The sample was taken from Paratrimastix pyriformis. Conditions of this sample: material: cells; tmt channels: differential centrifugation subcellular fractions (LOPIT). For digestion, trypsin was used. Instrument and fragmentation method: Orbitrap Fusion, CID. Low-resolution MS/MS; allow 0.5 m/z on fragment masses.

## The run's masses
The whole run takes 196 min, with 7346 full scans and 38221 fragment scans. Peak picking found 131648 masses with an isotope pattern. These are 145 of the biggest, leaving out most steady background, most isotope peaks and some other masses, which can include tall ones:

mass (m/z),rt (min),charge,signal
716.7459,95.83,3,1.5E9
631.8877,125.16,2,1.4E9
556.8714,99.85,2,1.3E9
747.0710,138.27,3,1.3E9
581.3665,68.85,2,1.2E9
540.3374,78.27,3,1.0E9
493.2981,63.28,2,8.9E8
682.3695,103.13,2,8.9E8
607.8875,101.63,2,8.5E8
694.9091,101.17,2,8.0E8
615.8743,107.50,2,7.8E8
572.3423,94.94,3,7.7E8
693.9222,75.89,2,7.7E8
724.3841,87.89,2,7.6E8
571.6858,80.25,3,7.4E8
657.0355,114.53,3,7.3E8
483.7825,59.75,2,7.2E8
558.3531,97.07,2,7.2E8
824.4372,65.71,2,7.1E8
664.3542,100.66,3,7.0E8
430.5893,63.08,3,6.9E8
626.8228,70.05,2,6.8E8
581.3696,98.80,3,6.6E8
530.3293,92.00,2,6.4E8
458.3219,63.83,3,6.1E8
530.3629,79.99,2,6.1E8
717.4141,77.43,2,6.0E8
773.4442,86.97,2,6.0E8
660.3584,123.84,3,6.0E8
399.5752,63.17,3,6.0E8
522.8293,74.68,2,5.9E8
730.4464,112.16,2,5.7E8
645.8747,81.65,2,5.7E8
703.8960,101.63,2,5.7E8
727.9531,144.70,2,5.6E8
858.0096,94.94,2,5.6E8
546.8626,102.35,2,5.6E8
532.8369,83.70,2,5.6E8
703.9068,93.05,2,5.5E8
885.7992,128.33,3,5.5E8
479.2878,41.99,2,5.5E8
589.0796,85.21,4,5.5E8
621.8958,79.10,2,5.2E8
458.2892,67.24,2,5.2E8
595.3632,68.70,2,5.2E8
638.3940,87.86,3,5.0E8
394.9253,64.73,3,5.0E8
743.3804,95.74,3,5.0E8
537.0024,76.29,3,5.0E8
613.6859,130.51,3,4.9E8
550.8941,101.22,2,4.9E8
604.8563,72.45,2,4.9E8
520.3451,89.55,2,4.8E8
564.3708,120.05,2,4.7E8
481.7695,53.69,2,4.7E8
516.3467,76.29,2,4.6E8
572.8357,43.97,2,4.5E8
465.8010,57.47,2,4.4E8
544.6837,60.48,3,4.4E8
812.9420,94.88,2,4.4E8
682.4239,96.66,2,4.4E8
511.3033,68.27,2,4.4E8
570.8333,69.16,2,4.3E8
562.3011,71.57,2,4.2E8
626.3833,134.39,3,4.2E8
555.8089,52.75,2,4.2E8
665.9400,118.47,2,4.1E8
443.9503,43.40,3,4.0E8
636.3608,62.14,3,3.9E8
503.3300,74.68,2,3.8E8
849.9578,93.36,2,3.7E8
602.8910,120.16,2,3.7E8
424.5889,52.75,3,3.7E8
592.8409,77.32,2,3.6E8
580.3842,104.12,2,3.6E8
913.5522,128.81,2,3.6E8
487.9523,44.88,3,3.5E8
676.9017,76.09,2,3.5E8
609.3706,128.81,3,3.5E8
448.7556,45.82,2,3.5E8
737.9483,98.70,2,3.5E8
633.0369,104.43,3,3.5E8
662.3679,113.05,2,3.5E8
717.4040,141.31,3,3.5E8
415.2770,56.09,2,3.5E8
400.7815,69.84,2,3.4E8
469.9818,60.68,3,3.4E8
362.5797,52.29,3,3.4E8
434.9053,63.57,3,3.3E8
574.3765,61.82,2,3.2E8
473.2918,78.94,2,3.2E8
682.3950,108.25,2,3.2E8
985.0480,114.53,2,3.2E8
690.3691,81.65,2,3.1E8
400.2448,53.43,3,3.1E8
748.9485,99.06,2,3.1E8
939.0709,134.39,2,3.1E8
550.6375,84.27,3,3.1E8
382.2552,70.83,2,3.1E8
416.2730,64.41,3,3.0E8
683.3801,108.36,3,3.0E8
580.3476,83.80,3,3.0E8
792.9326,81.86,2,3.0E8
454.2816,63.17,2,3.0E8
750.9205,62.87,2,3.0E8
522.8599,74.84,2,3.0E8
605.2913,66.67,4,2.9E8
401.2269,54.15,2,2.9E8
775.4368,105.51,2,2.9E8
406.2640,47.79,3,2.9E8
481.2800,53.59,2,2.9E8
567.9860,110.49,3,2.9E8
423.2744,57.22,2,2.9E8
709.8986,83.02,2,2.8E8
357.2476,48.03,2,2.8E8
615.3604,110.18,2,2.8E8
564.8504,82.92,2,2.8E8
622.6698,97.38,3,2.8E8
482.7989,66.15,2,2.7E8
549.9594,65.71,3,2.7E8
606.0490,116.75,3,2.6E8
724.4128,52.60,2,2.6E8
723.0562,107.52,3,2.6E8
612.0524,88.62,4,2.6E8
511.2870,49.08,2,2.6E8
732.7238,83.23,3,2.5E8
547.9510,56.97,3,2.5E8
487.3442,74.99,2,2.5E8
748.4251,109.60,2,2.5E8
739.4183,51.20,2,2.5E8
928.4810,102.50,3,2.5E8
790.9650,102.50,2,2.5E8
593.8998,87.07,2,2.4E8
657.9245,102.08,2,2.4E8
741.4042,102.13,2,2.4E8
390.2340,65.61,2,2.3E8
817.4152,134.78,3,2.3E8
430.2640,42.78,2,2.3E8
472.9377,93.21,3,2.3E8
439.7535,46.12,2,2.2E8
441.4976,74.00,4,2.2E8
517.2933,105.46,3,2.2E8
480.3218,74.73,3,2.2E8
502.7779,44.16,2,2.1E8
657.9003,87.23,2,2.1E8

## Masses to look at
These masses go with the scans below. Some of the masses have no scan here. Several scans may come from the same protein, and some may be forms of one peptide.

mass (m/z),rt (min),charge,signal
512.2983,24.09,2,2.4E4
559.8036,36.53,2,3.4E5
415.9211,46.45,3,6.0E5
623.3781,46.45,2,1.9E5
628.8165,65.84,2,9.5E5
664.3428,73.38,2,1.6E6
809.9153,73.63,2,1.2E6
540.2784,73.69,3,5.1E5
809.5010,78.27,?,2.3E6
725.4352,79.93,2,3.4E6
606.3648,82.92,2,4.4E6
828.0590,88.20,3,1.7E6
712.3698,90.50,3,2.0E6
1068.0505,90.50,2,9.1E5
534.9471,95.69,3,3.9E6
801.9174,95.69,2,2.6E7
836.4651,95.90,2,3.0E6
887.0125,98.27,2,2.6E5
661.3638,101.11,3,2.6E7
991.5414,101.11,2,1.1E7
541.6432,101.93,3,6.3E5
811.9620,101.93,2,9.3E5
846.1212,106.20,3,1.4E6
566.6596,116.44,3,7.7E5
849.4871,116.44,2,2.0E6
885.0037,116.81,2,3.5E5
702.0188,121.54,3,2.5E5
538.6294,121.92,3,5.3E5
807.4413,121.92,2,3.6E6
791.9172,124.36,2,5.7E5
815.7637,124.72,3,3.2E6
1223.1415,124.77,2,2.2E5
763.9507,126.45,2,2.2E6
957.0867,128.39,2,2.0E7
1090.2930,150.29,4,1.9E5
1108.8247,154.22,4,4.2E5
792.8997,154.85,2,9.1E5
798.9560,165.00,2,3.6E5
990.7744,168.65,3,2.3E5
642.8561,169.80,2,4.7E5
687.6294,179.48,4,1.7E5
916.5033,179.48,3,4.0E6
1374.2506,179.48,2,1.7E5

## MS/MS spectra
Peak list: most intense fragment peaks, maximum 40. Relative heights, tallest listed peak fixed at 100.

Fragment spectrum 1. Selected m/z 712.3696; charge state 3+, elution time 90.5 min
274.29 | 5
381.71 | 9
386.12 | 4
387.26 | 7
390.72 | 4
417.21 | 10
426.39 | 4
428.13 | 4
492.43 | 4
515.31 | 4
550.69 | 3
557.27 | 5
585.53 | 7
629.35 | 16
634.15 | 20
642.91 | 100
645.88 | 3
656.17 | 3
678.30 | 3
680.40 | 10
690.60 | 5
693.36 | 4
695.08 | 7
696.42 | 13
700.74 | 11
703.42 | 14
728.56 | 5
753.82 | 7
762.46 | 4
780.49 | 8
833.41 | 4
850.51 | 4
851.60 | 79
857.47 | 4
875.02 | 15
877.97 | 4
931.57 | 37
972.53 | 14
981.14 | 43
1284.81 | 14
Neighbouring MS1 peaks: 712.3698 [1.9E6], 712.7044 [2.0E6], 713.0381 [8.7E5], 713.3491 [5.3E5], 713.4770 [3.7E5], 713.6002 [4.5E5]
What each peak is: 274.29 y2, 387.26 y3, 515.31 y4, 629.35 y5, 728.56 y6, 857.47 y7, 972.53 y8, 1284.81 y11, 642.91 y11(2+), 678.30 y12(2+), 492.43 b2, 693.36 b4, 780.49 b5, 851.60 b6, 875.02 b14(2+), 931.57 b15(2+), 981.14 b16(2+), 585.53 y10-H2O(2+), 634.15 y11-H2O(2+), 762.46 b5-H2O, 833.41 b6-H2O
Proposed sequence: (+229.16)-YVSNSAPSQDEVNQLVR (confidence 0.99)
Protein: RNA polymerase-associated protein RTF1 (PAPYR_7696, A0ABQ8UCF9)

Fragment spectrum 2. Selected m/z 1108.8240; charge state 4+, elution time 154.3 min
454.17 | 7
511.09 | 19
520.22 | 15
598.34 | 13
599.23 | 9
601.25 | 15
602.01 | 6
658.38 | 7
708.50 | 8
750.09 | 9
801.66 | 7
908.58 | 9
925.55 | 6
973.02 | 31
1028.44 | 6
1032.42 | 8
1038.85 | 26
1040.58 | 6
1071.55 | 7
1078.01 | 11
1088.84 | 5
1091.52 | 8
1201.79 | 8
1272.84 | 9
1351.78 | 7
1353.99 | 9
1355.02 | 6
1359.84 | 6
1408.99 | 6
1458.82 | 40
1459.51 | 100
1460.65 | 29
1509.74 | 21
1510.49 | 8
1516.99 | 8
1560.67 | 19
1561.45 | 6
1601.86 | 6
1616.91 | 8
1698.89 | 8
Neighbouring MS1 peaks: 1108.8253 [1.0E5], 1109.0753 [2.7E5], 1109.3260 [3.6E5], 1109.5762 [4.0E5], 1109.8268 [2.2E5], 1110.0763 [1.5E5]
What each peak is: 1353.99 y23(2+), 1458.82 y25(2+), 973.02 y25(3+), 1509.74 y26(2+), 1078.01 y28(3+), 598.34 b4, 925.55 b7, 1038.85 b8, 520.22 b8(2+), 1201.79 b9, 708.50 b11(2+), 1516.99 b12, 1071.55 b26(3+), 908.58 b7-NH3
Proposed sequence: (+229.16)-LSPAPETIYITTPIYYC(+57.02)NDEPHIGHVYTTLLADVVAR (confidence 0.90)
Protein: methionine--tRNA ligase (PAPYR_783, A0ABQ8UUG6)

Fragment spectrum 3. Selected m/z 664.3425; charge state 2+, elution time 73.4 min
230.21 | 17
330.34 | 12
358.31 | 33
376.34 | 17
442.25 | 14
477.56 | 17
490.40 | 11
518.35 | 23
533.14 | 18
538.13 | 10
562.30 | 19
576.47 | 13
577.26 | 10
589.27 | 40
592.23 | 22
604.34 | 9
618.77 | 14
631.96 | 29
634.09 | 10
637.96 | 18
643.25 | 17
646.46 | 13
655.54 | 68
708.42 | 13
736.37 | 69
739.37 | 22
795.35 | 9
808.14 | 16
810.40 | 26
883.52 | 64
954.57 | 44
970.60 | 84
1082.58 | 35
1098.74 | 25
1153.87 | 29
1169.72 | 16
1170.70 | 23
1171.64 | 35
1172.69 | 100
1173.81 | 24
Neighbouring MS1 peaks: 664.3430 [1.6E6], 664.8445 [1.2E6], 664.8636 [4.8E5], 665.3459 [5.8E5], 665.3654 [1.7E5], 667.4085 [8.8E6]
What each peak is: 592.23 y5, 739.37 y6, 810.40 y7, 970.60 y8, 358.31 b1, 518.35 b2, 589.27 b3, 736.37 b4, 883.52 b5, 954.57 b6, 1082.58 b7, 1153.87 b8, 330.34 a1, 490.40 a2, 708.42 a4, 655.54 precursor-H2O(2+)
Proposed sequence: (+229.16)-QC(+57.02)AFFAQAR (confidence 0.99)
Protein: Translation initiation factor eIF2B subunit delta (PAPYR_4523, A0ABQ8UJR7)

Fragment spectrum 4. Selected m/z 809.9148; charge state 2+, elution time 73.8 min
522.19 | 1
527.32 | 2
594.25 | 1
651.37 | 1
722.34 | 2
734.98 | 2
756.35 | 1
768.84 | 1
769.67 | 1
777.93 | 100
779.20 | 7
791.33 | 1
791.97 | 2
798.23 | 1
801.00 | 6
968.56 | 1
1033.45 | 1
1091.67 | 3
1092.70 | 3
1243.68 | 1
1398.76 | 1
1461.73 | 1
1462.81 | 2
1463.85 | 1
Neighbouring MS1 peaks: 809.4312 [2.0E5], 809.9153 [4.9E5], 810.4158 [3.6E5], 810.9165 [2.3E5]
What each peak is: 594.25 y3, 722.34 y4, 801.00 precursor-H2O(2+)
Proposed sequence: (+229.16)-YEEM(+15.99)VQSMK(+229.16) (confidence 0.90)
Protein: 14-3-3 protein epsilon (PAPYR_2795, A0ABQ8UP39)

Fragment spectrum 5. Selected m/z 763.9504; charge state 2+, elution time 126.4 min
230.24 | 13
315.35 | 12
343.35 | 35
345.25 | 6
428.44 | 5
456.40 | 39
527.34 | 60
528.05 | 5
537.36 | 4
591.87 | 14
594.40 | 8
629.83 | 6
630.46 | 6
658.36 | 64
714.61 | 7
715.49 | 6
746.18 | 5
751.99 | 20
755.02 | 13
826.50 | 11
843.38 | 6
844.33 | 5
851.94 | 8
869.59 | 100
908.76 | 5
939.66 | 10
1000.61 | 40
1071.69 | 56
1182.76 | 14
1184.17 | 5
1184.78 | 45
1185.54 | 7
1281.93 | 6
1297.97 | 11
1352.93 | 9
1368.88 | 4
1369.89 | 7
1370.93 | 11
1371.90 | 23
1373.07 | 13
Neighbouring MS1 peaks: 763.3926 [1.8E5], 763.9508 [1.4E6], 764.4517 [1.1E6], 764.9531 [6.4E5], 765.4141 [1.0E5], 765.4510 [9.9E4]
What each peak is: 345.25 y3, 869.59 y8, 1000.61 y9, 1071.69 y10, 1184.78 y11, 343.35 b1, 456.40 b2, 527.34 b3, 658.36 b4, 826.50 b6, 939.66 b7, 1182.76 b9, 1281.93 b10, 1352.93 b11, 315.35 a1, 428.44 a2, 630.46 a4, 755.02 precursor-H2O(2+)
Proposed sequence: (+229.16)-LLAMPALNEVAR (confidence 0.99)
Protein: DNA damage-binding protein 1 (PAPYR_6140, A0ABQ8UL21)

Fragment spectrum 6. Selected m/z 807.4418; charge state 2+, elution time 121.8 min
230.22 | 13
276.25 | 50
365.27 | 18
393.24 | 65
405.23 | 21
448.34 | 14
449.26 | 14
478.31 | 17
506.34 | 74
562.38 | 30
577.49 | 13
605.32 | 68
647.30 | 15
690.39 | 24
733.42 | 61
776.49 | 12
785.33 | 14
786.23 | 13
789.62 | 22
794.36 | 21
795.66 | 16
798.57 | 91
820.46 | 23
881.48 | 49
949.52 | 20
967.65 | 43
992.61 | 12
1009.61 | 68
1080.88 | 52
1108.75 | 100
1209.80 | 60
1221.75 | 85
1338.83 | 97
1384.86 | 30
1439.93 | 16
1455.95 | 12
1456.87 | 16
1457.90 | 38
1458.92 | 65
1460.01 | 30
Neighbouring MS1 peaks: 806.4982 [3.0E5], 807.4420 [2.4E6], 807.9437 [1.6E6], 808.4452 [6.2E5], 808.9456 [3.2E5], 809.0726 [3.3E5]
What each peak is: 276.25 y2, 405.23 y3, 647.30 y5, 794.36 y6, 881.48 y7, 1009.61 y8, 1108.75 y9, 1221.75 y10, 393.24 b1, 506.34 b2, 605.32 b3, 733.42 b4, 820.46 b5, 967.65 b6, 1080.88 b7, 1209.80 b8, 1338.83 b9, 1439.93 b10, 776.49 y6-H2O, 992.61 y8-NH3, 949.52 b6-H2O, 365.27 a1, 478.31 a2, 577.49 a3, 798.57 precursor-H2O(2+)
Proposed sequence: (+229.16)-YLVQSFIEETR (confidence 0.99)
Protein: DNA damage-binding protein 1 (PAPYR_6140, A0ABQ8UL21)

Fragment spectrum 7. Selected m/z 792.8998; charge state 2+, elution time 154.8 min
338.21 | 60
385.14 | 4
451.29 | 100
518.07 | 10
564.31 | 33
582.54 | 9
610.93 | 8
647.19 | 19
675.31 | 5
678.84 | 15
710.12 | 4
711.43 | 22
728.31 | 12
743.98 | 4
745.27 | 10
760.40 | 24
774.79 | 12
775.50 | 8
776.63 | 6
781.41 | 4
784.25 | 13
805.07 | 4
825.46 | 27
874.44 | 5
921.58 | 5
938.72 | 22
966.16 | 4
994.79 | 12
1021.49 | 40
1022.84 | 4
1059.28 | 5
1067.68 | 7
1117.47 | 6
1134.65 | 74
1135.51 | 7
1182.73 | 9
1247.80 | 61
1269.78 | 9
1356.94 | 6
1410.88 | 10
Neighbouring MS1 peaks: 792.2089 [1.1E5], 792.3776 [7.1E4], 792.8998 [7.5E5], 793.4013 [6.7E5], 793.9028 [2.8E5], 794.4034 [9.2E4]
What each peak is: 338.21 y2, 451.29 y3, 564.31 y4, 711.43 y5, 825.46 y6, 938.72 y7, 1067.68 y8, 1182.73 y9, 1269.78 y10, 1356.94 y11, 678.84 y11(2+), 728.31 y12(2+), 518.07 b5, 647.19 b6, 760.40 b7, 874.44 b8, 1021.49 b9, 1134.65 b10, 1247.80 b11, 1410.88 b12, 921.58 y7-NH3, 385.14 b4-H2O, 1117.47 b10-NH3, 784.25 precursor-H2O(2+), 1135.51 b10+i
Proposed sequence: (+42.01)-SVSSDELNFLIYR (confidence 0.99)
Protein: Transducin family protein / WD-40 repeat family protein (PAPYR_3834, A0ABQ8UMS8)

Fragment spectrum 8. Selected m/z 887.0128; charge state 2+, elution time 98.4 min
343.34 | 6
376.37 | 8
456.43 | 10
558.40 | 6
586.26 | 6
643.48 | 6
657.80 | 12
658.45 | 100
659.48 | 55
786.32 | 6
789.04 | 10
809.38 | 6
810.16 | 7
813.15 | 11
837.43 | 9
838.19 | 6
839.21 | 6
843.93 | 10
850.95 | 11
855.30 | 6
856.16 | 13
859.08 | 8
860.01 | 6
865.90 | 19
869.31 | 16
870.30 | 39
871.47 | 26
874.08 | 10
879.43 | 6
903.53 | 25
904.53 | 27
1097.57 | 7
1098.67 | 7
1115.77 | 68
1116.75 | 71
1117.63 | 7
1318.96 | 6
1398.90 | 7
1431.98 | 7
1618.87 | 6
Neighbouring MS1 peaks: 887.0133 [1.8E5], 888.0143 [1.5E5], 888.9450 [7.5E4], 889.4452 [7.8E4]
What each peak is: 376.37 y1, 903.53 y6, 1115.77 y8, 558.40 y8(2+), 343.34 b1, 456.43 b2, 658.45 b4, 870.30 b6, 1098.67 y8-NH3, 659.48 b4+i, 871.47 b6+i
Proposed sequence: (+229.16)-LLSDPN(+0.98)NLQTAK(+229.16) (confidence 0.65) or (+229.16)-LLSDPNN(+0.98)LQTAK(+229.16) (confidence 0.30)
Localization is not certain.
Protein: methionine--tRNA ligase (PAPYR_783, A0ABQ8UUG6)

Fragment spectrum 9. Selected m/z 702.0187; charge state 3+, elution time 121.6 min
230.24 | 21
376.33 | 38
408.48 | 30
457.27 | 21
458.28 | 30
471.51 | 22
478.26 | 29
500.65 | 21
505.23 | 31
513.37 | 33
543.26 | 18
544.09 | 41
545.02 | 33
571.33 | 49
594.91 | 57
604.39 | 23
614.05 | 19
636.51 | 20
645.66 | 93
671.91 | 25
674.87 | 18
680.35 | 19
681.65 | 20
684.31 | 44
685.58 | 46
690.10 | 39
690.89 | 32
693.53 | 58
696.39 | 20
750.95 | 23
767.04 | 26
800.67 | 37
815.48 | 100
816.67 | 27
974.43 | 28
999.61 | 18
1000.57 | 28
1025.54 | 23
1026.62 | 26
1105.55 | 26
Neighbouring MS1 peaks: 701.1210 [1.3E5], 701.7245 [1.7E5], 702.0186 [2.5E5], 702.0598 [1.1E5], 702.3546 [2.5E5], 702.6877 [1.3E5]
What each peak is: 230.24 y5(2+), 815.48 y9, 408.48 y9(2+), 1025.54 b6, 645.66 b8(2+), 636.51 b8-H2O(2+), 696.39 precursor-H2O(3+), 816.67 y9+i
Proposed sequence: (+229.16)-C(+57.02)IDYLMYTPATSGGGLR (confidence 0.60)
Protein: Endonuclease/exonuclease/phosphatase family protein (PAPYR_13458, A0ABQ8U544), if the peptide is right

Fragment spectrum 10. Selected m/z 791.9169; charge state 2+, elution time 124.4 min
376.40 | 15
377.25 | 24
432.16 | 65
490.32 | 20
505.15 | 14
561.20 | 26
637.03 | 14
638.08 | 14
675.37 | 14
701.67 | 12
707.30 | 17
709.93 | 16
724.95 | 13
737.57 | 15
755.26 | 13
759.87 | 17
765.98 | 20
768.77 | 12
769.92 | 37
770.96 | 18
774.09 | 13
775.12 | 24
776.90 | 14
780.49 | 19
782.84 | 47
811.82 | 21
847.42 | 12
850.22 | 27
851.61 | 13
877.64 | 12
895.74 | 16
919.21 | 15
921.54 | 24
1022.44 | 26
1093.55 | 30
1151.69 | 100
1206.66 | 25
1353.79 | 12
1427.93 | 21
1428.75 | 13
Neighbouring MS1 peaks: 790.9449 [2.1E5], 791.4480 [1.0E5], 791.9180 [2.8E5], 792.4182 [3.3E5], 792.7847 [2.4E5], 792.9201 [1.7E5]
What each peak is: 432.16 y4, 921.54 y8, 1022.44 y9, 1093.55 y10, 1206.66 y11, 377.25 b1, 490.32 b2, 561.20 b3, 850.22 b6, 1151.69 b8, 847.42 y7-NH3, 782.84 precursor-H2O(2+)
Proposed sequence: (+229.16)-FLATGMWDGTVR (confidence 0.99)
Protein: DNA damage-binding protein 1 (PAPYR_6140, A0ABQ8UL21)

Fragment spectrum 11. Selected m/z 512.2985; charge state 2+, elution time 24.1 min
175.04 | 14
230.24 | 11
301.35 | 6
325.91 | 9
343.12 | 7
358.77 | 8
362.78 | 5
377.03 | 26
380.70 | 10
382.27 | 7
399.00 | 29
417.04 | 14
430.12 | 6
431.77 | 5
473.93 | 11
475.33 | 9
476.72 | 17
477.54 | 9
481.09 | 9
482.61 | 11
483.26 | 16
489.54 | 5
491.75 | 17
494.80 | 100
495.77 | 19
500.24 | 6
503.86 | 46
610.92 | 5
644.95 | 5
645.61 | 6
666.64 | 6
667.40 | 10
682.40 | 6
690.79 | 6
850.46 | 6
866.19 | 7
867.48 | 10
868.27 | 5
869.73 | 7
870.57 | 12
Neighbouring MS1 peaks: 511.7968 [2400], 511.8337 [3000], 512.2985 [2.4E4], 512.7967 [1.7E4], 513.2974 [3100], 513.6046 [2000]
What each peak is: 175.04 y1, 343.12 y3
Proposed sequence: (+229.16)-QHSVPAR (confidence 0.40)
Protein: Transmembrane protein (PAPYR_6318, A0ABQ8UFK2), if the peptide is right

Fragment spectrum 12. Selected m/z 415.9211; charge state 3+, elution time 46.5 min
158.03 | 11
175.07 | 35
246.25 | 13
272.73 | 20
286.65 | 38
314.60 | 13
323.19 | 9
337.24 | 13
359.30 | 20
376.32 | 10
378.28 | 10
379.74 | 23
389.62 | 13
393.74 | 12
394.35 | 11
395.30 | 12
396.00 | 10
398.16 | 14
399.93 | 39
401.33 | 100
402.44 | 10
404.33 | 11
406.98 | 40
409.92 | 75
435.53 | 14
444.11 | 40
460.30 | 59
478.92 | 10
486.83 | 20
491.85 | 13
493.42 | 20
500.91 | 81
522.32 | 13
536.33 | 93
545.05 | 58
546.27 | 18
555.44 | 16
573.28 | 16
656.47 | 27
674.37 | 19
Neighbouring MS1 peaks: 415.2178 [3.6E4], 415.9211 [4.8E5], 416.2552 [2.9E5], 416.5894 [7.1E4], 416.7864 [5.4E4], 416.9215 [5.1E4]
What each peak is: 175.07 y1, 246.25 y2, 359.30 y3, 460.30 y4, 573.28 y5, 674.37 y6, 286.65 b3(2+), 337.24 b4(2+), 444.11 b6(2+), 500.91 b7(2+), 536.33 b8(2+), 158.03 y1-NH3, 491.85 b7-H2O(2+), 409.92 precursor-H2O(3+)
Proposed sequence: (+229.16)-RGETLTLAR (confidence 0.99)
Protein: RNA polymerase-associated protein RTF1 (PAPYR_7696, A0ABQ8UCF9)

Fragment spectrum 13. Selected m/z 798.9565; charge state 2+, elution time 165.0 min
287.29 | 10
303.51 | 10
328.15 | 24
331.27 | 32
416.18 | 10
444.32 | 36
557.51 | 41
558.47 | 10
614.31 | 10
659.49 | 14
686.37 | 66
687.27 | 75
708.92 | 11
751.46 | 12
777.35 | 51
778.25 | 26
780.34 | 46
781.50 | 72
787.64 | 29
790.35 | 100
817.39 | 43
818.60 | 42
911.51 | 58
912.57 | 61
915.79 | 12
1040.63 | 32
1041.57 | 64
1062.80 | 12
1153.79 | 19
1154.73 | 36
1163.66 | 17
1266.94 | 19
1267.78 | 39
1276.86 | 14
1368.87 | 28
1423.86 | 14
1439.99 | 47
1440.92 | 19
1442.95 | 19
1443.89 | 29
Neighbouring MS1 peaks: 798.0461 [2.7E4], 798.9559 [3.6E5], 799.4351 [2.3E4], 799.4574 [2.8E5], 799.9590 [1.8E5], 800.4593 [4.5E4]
What each peak is: 780.34 y6, 911.51 y7, 1040.63 y8, 1153.79 y9, 1266.94 y10, 331.27 b1, 444.32 b2, 557.51 b3, 686.37 b4, 817.39 b5, 416.18 a2, 790.35 precursor-H2O(2+), 558.47 b3+i
Proposed sequence: (+229.16)-TLLEMPFTLFR (confidence 0.99)
Protein: Ca2+:Cation Antiporter (PAPYR_1828, A0ABQ8UY87)

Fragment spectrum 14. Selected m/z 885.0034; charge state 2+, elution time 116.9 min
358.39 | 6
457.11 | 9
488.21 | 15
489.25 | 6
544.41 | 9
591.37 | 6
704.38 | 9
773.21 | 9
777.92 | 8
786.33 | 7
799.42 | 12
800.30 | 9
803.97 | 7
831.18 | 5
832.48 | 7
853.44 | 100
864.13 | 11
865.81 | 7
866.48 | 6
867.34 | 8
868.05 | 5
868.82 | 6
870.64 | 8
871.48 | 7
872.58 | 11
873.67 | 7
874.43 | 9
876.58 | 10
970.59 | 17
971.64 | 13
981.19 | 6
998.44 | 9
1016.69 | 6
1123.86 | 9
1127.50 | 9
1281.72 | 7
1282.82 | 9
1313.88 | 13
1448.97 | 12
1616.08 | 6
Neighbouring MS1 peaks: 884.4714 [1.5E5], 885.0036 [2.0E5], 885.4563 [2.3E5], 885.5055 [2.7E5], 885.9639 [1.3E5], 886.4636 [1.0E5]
What each peak is: 488.21 y4, 799.42 y7, 358.39 b2, 457.11 b3, 544.41 b4, 871.48 b7, 970.59 b8, 1281.72 b11, 853.44 b7-H2O, 489.25 y4+i, 971.64 b8+i
Proposed sequence: (+229.16)-AGVSVEVVPVDLEAR (confidence 0.75)
Protein: methionine--tRNA ligase (PAPYR_783, A0ABQ8UUG6), if the peptide is right

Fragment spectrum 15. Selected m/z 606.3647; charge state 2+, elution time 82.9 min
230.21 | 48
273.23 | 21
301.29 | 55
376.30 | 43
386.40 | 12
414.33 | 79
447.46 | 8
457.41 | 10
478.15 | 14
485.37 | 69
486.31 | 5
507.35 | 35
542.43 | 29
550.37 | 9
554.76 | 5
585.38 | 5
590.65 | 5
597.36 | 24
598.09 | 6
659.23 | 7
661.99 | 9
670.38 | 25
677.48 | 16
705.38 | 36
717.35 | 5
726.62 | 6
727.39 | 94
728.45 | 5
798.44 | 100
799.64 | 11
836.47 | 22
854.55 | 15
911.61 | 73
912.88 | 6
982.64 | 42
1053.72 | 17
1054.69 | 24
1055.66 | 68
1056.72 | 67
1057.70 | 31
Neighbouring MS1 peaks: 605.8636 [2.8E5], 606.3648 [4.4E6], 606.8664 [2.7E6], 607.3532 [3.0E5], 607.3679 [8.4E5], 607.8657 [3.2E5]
What each peak is: 376.30 y1, 507.35 y2, 670.38 y3, 727.39 y4, 798.44 y5, 911.61 y6, 301.29 b1, 414.33 b2, 485.37 b3, 542.43 b4, 705.38 b5, 836.47 b6, 273.23 a1, 386.40 a2, 457.41 a3, 677.48 a5, 597.36 precursor-H2O(2+), 598.09 precursor-NH3(2+), 486.31 b3+i, 728.45 y4+i, 799.64 y5+i
Proposed sequence: (+229.16)-ALAGYMK(+229.16) (confidence 0.99)
Protein: SET domain-containing protein (PAPYR_6478, A0ABQ8UF85)

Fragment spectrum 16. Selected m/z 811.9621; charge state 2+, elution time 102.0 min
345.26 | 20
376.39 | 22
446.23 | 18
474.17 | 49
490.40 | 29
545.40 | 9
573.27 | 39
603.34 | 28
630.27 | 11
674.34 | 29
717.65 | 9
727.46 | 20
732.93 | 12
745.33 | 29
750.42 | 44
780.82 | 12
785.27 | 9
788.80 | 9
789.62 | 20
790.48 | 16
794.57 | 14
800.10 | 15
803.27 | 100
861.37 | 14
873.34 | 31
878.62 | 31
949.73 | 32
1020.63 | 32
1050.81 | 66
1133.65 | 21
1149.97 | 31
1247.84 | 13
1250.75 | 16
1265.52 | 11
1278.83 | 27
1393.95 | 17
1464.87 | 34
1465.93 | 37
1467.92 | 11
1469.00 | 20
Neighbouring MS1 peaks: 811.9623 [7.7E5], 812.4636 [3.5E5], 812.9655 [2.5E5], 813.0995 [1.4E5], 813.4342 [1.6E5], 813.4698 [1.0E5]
What each peak is: 376.39 y1, 490.40 y2, 603.34 y3, 750.42 y4, 878.62 y5, 949.73 y6, 1050.81 y7, 1149.97 y8, 1278.83 y9, 345.26 b1, 474.17 b2, 573.27 b3, 674.34 b4, 745.33 b5, 873.34 b6, 1020.63 b7, 1133.65 b8, 1247.84 b9, 727.46 b5-H2O, 446.23 a2, 545.40 a3, 803.27 precursor-H2O(2+)
Proposed sequence: (+229.16)-DEVTAQFLNK(+229.16) (confidence 0.99)
Protein: Transmembrane protein (PAPYR_6318, A0ABQ8UFK2)

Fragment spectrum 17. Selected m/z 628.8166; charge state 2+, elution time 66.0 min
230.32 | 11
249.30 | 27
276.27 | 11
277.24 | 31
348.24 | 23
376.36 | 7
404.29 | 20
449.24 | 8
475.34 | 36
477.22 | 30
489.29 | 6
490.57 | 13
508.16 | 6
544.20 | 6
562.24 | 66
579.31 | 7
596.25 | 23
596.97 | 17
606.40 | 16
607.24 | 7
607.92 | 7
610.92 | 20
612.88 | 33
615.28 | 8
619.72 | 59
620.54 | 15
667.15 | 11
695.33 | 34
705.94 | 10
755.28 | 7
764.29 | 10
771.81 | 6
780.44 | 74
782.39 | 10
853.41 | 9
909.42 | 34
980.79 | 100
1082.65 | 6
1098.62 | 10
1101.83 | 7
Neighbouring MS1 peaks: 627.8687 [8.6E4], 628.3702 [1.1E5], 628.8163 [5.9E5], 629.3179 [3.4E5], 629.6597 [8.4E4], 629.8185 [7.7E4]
What each peak is: 276.27 y2, 404.29 y3, 475.34 y4, 562.24 y5, 780.44 y7, 909.42 y8, 980.79 y9, 277.24 b2, 348.24 b3, 477.22 b4, 695.33 b6, 782.39 b7, 853.41 b8, 1082.65 b10, 544.20 y5-H2O, 615.28 y6-H2O, 606.40 b5-H2O, 764.29 b7-H2O, 249.30 a2, 449.24 a4, 619.72 precursor-H2O(2+), 607.24 b5-H2O+i
Proposed sequence: YLAEFASAQTR (confidence 0.99)
Protein: 14-3-3 protein epsilon (PAPYR_2795, A0ABQ8UP39)

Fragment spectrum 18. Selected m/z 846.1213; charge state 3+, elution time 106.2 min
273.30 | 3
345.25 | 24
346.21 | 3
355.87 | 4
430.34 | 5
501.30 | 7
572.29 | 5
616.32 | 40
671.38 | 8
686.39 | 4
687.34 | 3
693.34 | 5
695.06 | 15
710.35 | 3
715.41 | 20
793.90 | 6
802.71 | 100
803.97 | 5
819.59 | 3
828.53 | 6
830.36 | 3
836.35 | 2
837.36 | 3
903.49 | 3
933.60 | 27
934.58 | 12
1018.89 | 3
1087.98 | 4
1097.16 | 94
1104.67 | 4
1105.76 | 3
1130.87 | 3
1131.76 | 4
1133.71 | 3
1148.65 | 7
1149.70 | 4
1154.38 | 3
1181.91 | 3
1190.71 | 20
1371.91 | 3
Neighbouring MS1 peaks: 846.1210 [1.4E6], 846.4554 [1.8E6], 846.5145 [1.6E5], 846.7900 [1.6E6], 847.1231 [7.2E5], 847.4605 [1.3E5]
What each peak is: 710.35 y6, 355.87 y6(2+), 695.06 y14(2+), 802.71 y17(2+), 345.25 b1, 501.30 b3, 572.29 b4, 671.38 b5, 1148.65 b10, 1181.91 b23(2+), 693.34 y6-NH3, 903.49 y8-NH3, 1104.67 y11-NH3, 933.60 b7 or y19(2+), 1105.76 y11-NH3+i, 1149.70 b10+i
Proposed sequence: (+229.16)-N(+0.98)GVAVFDGSAPGIGGSPLPGQRPR (confidence 0.85)
Protein: Flagellar protofilament ribbon protein rib74 (PAPYR_6646, A0ABQ8UEV6)

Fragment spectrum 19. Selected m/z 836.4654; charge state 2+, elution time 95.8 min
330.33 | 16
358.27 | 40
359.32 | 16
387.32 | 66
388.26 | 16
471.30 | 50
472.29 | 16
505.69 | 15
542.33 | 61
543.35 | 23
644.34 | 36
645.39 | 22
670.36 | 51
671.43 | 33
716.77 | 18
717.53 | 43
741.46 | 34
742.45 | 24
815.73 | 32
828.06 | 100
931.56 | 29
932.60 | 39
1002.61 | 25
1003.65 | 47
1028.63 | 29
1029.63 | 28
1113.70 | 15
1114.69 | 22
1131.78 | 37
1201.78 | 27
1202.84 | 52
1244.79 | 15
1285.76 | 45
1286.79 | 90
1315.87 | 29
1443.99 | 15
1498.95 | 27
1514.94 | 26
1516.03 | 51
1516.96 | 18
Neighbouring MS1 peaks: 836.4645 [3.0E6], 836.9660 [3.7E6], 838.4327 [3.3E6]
What each peak is: 387.32 y3, 644.34 y6, 931.56 y9, 1002.61 y10, 1201.78 y12, 358.27 b2, 471.30 b3, 542.33 b4, 670.36 b5, 741.46 b6, 1028.63 b9, 1285.76 b12, 1113.70 y11-NH3, 330.33 a2, 388.26 y3+i, 472.29 b3+i, 543.35 b4+i
Proposed sequence: (+229.16)-GALAQAGTEAADIVR (confidence 0.99)
Protein: Flagellar protofilament ribbon protein rib74 (PAPYR_6646, A0ABQ8UEV6)

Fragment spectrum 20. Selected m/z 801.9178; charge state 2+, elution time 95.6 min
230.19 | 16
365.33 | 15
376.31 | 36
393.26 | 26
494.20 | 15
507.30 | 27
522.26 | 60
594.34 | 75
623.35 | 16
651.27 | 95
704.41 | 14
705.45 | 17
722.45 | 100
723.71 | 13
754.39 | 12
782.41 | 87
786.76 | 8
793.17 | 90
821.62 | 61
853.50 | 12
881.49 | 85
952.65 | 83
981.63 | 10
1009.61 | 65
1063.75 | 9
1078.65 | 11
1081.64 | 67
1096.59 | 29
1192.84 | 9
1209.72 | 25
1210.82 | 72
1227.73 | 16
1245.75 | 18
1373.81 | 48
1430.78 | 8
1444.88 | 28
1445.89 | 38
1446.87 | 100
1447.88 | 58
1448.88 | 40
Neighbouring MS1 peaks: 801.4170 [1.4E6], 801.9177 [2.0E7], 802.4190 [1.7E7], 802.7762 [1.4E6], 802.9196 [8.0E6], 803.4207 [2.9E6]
What each peak is: 376.31 y1, 507.30 y2, 594.34 y3, 722.45 y4, 821.62 y5, 952.65 y6, 1081.64 y7, 1210.82 y8, 393.26 b1, 522.26 b2, 651.27 b3, 782.41 b4, 881.49 b5, 1009.61 b6, 1096.59 b7, 1227.73 b8, 704.41 y4-H2O, 705.45 y4-NH3, 1078.65 b7-H2O, 1209.72 b8-H2O, 365.33 a1, 494.20 a2, 623.35 a3, 754.39 a4, 853.50 a5, 981.63 a6, 793.17 precursor-H2O(2+)
Proposed sequence: (+229.16)-YEEMVQSMK(+229.16) (confidence 0.99)
Protein: 14-3-3 protein epsilon (PAPYR_2795, A0ABQ8UP39)

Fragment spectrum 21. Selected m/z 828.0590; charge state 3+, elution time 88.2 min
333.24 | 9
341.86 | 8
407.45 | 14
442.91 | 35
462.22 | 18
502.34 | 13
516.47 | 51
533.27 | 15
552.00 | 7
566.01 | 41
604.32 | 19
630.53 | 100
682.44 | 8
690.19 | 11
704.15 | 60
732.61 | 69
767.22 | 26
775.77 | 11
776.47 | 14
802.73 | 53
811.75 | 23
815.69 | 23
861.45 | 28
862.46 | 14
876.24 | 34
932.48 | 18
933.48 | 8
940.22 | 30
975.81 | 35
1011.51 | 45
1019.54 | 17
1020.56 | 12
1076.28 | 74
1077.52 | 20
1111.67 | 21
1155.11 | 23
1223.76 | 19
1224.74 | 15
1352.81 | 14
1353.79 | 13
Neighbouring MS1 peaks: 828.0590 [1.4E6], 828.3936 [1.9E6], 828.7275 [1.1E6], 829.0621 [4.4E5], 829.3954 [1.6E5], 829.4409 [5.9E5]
What each peak is: 333.24 y3, 462.22 y4, 533.27 y5, 604.32 y6, 861.45 y8, 932.48 y9, 1019.54 y10, 682.44 b4, 341.86 b4(2+), 407.45 b5(2+), 442.91 b6(2+), 516.47 b7(2+), 566.01 b8(2+), 630.53 b9(2+), 704.15 b10(2+), 732.61 b11(2+), 775.77 b12(2+), 811.75 b13(2+), 876.24 b14(2+), 940.22 b15(2+), 975.81 b16(2+), 862.46 y8+i, 933.48 y9+i, 1020.56 y10+i
Proposed sequence: (+229.16)-NNSHMAFVEFGSAEQAAEASR (confidence 0.99)
Protein: methionine--tRNA ligase (PAPYR_783, A0ABQ8UUG6)

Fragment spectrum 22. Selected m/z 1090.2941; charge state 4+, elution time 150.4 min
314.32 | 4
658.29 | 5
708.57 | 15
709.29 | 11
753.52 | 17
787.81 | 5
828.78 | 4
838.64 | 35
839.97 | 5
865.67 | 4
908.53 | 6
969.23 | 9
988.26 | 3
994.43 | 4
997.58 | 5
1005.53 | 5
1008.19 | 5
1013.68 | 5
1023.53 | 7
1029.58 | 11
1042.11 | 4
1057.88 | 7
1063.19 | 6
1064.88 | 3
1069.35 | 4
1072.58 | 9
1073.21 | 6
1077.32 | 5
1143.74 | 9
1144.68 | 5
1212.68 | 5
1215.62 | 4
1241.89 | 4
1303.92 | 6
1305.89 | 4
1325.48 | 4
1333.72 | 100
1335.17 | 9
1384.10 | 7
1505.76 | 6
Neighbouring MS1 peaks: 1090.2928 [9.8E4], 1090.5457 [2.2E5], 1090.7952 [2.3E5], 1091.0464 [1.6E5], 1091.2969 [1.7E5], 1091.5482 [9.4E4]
What each peak is: no assignments
Proposed sequence: no reliable match

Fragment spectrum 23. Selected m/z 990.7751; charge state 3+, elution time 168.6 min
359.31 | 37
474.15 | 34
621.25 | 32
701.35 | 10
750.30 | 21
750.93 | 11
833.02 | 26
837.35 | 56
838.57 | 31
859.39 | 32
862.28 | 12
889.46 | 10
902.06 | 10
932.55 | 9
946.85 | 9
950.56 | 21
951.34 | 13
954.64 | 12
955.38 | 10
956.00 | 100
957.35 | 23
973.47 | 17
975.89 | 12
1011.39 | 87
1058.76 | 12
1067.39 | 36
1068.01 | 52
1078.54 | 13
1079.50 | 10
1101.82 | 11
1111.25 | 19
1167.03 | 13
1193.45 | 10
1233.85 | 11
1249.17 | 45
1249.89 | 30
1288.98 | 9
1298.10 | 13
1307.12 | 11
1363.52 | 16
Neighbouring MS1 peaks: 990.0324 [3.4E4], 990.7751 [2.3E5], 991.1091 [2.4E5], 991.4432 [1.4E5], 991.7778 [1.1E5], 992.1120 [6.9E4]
What each peak is: 359.31 y3, 474.15 y4, 621.25 y5, 750.30 y6, 837.35 y7, 950.56 y8, 1078.54 y10, 701.35 b4, 859.39 b6, 973.47 b8, 1363.52 b11, 833.02 b13(2+), 889.46 b14(2+), 946.85 b15(2+), 975.89 b16(2+), 1011.39 b17(2+), 1067.39 b18(2+), 1111.25 b19(2+), 1249.17 b21(2+), 955.38 b8-H2O, 1193.45 y11 or y22(2+), 1079.50 y10+i
Proposed sequence: (+229.16)-IWGDGTGGDDC(+57.02)WDLDGALSEFDPSR (confidence 0.99)
Protein: SET domain-containing protein (PAPYR_6478, A0ABQ8UF85)

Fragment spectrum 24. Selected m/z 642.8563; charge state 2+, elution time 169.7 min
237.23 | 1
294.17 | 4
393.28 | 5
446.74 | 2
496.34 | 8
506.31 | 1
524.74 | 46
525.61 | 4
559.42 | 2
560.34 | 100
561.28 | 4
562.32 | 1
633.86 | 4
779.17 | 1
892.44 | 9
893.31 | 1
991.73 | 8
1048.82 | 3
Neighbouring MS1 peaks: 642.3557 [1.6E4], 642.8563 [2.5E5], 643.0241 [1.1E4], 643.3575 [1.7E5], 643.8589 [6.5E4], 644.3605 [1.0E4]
What each peak is: 237.23 y2, 294.17 y3, 393.28 y4, 892.44 b6, 991.73 b7, 1048.82 b8, 559.42 b3-H2O, 633.86 precursor-H2O(2+), 893.31 b6+i
Proposed sequence: (+229.16)-TFVDSIVGAF (confidence 0.90)
Protein: methionine--tRNA ligase (PAPYR_783, A0ABQ8UUG6)

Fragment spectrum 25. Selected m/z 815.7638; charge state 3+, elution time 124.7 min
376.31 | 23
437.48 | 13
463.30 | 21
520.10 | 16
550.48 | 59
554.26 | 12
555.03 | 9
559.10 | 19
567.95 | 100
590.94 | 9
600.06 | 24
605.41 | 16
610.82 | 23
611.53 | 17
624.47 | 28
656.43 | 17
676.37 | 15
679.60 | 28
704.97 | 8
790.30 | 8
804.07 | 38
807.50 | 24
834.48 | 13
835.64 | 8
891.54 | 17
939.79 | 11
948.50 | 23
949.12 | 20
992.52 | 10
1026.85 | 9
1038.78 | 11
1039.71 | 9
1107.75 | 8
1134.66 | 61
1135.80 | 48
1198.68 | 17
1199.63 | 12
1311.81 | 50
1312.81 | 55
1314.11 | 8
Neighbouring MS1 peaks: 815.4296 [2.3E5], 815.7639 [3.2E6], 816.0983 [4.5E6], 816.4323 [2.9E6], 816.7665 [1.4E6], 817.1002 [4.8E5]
What each peak is: 376.31 y1, 463.30 y2, 550.48 y3, 807.50 y5, 1134.66 y8, 567.95 y8(2+), 624.47 y9(2+), 605.41 b3, 676.37 b4, 834.48 b6, 891.54 b7, 1038.78 b8, 1198.68 b9, 600.06 b9(2+), 1311.81 b10, 656.43 b10(2+), 948.50 b15(2+), 590.94 b9-H2O(2+), 939.79 b15-H2O(2+), 1026.85 b17-H2O(2+) or y17(2+), 835.64 b6+i, 1039.71 b8+i, 1135.80 y8+i, 1199.63 b9+i
Proposed sequence: (+229.16)-YLVAGTGFC(+57.02)LPTEQESSK(+229.16) (confidence 0.99)
Protein: DNA damage-binding protein 1 (PAPYR_6140, A0ABQ8UL21)

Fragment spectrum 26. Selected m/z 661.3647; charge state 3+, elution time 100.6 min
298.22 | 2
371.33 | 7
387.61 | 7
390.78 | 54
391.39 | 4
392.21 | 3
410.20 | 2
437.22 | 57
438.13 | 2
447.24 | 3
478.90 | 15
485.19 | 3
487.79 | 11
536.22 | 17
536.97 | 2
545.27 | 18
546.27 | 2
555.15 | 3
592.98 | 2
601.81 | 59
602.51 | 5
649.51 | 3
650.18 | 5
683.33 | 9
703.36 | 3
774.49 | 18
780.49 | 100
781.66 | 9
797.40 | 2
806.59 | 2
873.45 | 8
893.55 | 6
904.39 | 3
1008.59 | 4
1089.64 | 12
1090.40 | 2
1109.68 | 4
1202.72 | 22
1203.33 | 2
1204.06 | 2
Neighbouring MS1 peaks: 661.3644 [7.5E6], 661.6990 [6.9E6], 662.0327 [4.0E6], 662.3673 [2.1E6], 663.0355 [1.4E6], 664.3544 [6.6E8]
What each peak is: 371.33 y3, 485.19 y4, 683.33 y6, 780.49 y7, 390.78 y7(2+), 893.55 y8, 1008.59 y9, 1109.68 y10, 703.36 b5, 774.49 b6, 873.45 b7, 437.22 b7(2+), 487.79 b8(2+), 1089.64 b9, 545.27 b9(2+), 1202.72 b10, 601.81 b10(2+), 478.90 b8-H2O(2+), 536.22 b9-H2O(2+), 781.66 y7+i
Proposed sequence: (+229.16)-SASDIAVTDLPPTNPVR (confidence 0.99)
Protein: 14-3-3 protein epsilon (PAPYR_2795, A0ABQ8UP39)

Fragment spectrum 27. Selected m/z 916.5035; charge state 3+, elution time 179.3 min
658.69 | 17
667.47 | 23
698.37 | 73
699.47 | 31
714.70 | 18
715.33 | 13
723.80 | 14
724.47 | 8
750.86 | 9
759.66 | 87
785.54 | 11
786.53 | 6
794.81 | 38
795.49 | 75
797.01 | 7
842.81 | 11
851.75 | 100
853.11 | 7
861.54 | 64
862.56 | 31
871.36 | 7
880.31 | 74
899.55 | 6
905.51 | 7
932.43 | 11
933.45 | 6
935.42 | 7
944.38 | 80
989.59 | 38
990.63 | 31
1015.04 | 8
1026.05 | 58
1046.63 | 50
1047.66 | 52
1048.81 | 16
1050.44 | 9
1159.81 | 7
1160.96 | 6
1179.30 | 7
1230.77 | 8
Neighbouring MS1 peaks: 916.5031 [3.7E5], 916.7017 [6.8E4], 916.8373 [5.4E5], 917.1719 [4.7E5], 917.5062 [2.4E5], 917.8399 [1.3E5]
What each peak is: 698.37 y6, 861.54 y7, 932.43 y8, 989.59 y9, 1046.63 y10, 1230.77 y12, 1047.66 b8, 667.47 b11(2+), 723.80 b12(2+), 759.66 b13(2+), 794.81 b14(2+), 851.75 b15(2+), 880.31 b16(2+), 944.38 b18(2+), 699.47 y6+i, 862.56 y7+i, 933.45 y8+i, 1048.81 b8+i
Proposed sequence: (+229.16)-SLGNAFDIGQTLAAIGGAYPVDVLR (confidence 0.90)
Protein: methionine--tRNA ligase (PAPYR_783, A0ABQ8UUG6)

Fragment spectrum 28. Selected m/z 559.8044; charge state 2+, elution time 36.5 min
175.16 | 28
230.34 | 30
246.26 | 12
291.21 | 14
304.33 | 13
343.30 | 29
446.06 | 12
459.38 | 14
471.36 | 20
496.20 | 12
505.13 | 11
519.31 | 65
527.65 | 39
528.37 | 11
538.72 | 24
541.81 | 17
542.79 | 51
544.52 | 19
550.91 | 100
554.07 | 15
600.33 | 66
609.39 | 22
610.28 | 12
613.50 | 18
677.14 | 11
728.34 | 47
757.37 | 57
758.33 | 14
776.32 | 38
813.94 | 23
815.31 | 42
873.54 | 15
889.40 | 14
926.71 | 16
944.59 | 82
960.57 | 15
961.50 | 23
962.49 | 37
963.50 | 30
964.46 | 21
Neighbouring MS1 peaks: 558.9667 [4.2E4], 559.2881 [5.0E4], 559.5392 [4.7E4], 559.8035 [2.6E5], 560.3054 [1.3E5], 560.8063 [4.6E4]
What each peak is: 175.16 y1, 304.33 y2, 519.31 y4, 776.32 y6, 343.30 b1, 471.36 b2, 600.33 b3, 728.34 b4, 815.31 b5, 944.59 b6, 550.91 precursor-H2O(2+)
Proposed sequence: (+229.16)-LQEQSER (confidence 0.98)
Protein: 14-3-3 protein epsilon (PAPYR_2795, A0ABQ8UP39)

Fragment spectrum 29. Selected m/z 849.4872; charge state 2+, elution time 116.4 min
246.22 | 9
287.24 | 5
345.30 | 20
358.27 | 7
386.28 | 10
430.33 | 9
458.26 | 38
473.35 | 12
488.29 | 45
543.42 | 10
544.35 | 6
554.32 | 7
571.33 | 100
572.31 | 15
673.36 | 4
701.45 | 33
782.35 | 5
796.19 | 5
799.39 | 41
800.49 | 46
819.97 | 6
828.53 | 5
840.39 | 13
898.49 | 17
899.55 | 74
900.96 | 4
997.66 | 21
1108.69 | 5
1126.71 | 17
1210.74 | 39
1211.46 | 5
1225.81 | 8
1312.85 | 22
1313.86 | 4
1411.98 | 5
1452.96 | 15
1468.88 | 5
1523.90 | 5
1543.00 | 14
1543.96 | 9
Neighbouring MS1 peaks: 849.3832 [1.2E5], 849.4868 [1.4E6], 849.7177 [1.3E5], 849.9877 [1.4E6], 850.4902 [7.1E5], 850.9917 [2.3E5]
What each peak is: 246.22 y2, 488.29 y4, 799.39 y7, 898.49 y8, 997.66 y9, 1126.71 y10, 1225.81 y11, 1312.85 y12, 1411.98 y13, 287.24 b1, 386.28 b2, 473.35 b3, 701.45 b5, 800.49 b6, 899.55 b7, 1210.74 b10, 1452.96 b12, 1523.90 b13, 782.35 y7-NH3, 1108.69 y10-H2O, 554.32 b4-H2O, 673.36 a5, 840.39 precursor-H2O(2+), 1313.86 y12+i
Proposed sequence: (+229.16)-GVSVEVVPVDLEAR (confidence 0.99)
Protein: methionine--tRNA ligase (PAPYR_783, A0ABQ8UUG6)

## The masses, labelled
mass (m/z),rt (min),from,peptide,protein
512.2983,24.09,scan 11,(+229.16)-QHSVPAR (only a guess),"Transmembrane protein (A0ABQ8UFK2), if the peptide is right"
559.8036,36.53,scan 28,(+229.16)-LQEQSER,14-3-3 protein epsilon (A0ABQ8UP39)
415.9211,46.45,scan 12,(+229.16)-RGETLTLAR,RNA polymerase-associated protein RTF1 (A0ABQ8UCF9)
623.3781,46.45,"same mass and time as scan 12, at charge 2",(+229.16)-RGETLTLAR,RNA polymerase-associated protein RTF1 (A0ABQ8UCF9)
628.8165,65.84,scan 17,YLAEFASAQTR,14-3-3 protein epsilon (A0ABQ8UP39)
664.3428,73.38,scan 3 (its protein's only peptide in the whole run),(+229.16)-QC(+57.02)AFFAQAR,Translation initiation factor eIF2B subunit delta (A0ABQ8UJR7) (rests on one peptide)
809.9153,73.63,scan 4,(+229.16)-YEEM(+15.99)VQSMK(+229.16),14-3-3 protein epsilon (A0ABQ8UP39)
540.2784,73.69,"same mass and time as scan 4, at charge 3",(+229.16)-YEEM(+15.99)VQSMK(+229.16),14-3-3 protein epsilon (A0ABQ8UP39)
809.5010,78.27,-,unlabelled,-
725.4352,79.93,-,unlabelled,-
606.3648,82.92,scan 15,(+229.16)-ALAGYMK(+229.16),SET domain-containing protein (A0ABQ8UF85)
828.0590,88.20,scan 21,(+229.16)-NNSHMAFVEFGSAEQAAEASR,methionine--tRNA ligase (A0ABQ8UUG6)
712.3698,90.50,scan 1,(+229.16)-YVSNSAPSQDEVNQLVR,RNA polymerase-associated protein RTF1 (A0ABQ8UCF9)
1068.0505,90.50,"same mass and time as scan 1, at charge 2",(+229.16)-YVSNSAPSQDEVNQLVR,RNA polymerase-associated protein RTF1 (A0ABQ8UCF9)
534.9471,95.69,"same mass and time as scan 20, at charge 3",(+229.16)-YEEMVQSMK(+229.16),14-3-3 protein epsilon (A0ABQ8UP39)
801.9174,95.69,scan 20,(+229.16)-YEEMVQSMK(+229.16),14-3-3 protein epsilon (A0ABQ8UP39)
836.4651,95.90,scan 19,(+229.16)-GALAQAGTEAADIVR,Flagellar protofilament ribbon protein rib74 (A0ABQ8UEV6)
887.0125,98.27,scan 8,(+229.16)-LLSDPN(+0.98)NLQTAK(+229.16) (site uncertain),methionine--tRNA ligase (A0ABQ8UUG6)
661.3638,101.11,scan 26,(+229.16)-SASDIAVTDLPPTNPVR,14-3-3 protein epsilon (A0ABQ8UP39)
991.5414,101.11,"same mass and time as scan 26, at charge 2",(+229.16)-SASDIAVTDLPPTNPVR,14-3-3 protein epsilon (A0ABQ8UP39)
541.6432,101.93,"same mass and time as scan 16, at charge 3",(+229.16)-DEVTAQFLNK(+229.16),Transmembrane protein (A0ABQ8UFK2)
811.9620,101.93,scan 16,(+229.16)-DEVTAQFLNK(+229.16),Transmembrane protein (A0ABQ8UFK2)
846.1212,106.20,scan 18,(+229.16)-N(+0.98)GVAVFDGSAPGIGGSPLPGQRPR,Flagellar protofilament ribbon protein rib74 (A0ABQ8UEV6)
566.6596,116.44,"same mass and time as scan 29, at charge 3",(+229.16)-GVSVEVVPVDLEAR,methionine--tRNA ligase (A0ABQ8UUG6)
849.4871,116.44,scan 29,(+229.16)-GVSVEVVPVDLEAR,methionine--tRNA ligase (A0ABQ8UUG6)
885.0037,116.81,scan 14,(+229.16)-AGVSVEVVPVDLEAR (uncertain),"methionine--tRNA ligase (A0ABQ8UUG6), if the peptide is right"
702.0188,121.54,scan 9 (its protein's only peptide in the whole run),(+229.16)-C(+57.02)IDYLMYTPATSGGGLR (uncertain),"Endonuclease/exonuclease/phosphatase family protein (A0ABQ8U544), if the peptide is right (rests on one peptide)"
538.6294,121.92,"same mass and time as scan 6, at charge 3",(+229.16)-YLVQSFIEETR,DNA damage-binding protein 1 (A0ABQ8UL21)
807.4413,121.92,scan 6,(+229.16)-YLVQSFIEETR,DNA damage-binding protein 1 (A0ABQ8UL21)
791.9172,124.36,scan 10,(+229.16)-FLATGMWDGTVR,DNA damage-binding protein 1 (A0ABQ8UL21)
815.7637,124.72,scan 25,(+229.16)-YLVAGTGFC(+57.02)LPTEQESSK(+229.16),DNA damage-binding protein 1 (A0ABQ8UL21)
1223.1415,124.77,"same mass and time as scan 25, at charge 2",(+229.16)-YLVAGTGFC(+57.02)LPTEQESSK(+229.16),DNA damage-binding protein 1 (A0ABQ8UL21)
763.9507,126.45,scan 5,(+229.16)-LLAMPALNEVAR,DNA damage-binding protein 1 (A0ABQ8UL21)
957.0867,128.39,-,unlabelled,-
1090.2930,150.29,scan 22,unlabelled,-
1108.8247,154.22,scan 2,(+229.16)-LSPAPETIYITTPIYYC(+57.02)NDEPHIGHVYTTLLADVVAR,methionine--tRNA ligase (A0ABQ8UUG6)
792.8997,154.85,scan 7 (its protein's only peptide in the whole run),(+42.01)-SVSSDELNFLIYR,Transducin family protein / WD-40 repeat family protein (A0ABQ8UMS8) (rests on one peptide)
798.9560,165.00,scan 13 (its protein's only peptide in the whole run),(+229.16)-TLLEMPFTLFR,Ca2+:Cation Antiporter (A0ABQ8UY87) (rests on one peptide)
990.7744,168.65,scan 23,(+229.16)-IWGDGTGGDDC(+57.02)WDLDGALSEFDPSR,SET domain-containing protein (A0ABQ8UF85)
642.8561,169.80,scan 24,(+229.16)-TFVDSIVGAF,methionine--tRNA ligase (A0ABQ8UUG6)
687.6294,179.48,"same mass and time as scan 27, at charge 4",(+229.16)-SLGNAFDIGQTLAAIGGAYPVDVLR,methionine--tRNA ligase (A0ABQ8UUG6)
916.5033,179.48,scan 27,(+229.16)-SLGNAFDIGQTLAAIGGAYPVDVLR,methionine--tRNA ligase (A0ABQ8UUG6)
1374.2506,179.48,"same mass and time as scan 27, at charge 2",(+229.16)-SLGNAFDIGQTLAAIGGAYPVDVLR,methionine--tRNA ligase (A0ABQ8UUG6)

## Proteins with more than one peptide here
- Scans 1 and 12: 2 peptides of RNA polymerase-associated protein RTF1 (PAPYR_7696, A0ABQ8UCF9). These scans cover residues 198-214 and 259-267 of its 594 residues.
- Scans 2, 8, 21, 24, 27 and 29: 6 peptides of methionine--tRNA ligase (PAPYR_783, A0ABQ8UUG6). These scans cover residues 155-175, 789-800, 809-822, 1016-1052, 1087-1096 and 1365-1389 of its 1646 residues. Scan 14 may belong here too.
- Scans 4, 17, 20, 26 and 28: 4 peptides of 14-3-3 protein epsilon (PAPYR_2795, A0ABQ8UP39). These scans cover residues 15-30, 133-143 and 156-172 of its 266 residues.
- Scans 5, 6, 10 and 25: 4 peptides of DNA damage-binding protein 1 (PAPYR_6140, A0ABQ8UL21). These scans cover residues 444-454, 605-628 and 873-890 of its 1175 residues.
- Scans 15 and 23: 2 peptides of SET domain-containing protein (PAPYR_6478, A0ABQ8UF85). These scans cover residues 329-353 and 550-556 of its 681 residues.
- Scans 18 and 19: 2 peptides of Flagellar protofilament ribbon protein rib74 (PAPYR_6646, A0ABQ8UEV6). These scans cover residues 36-59 and 525-539 of its 622 residues.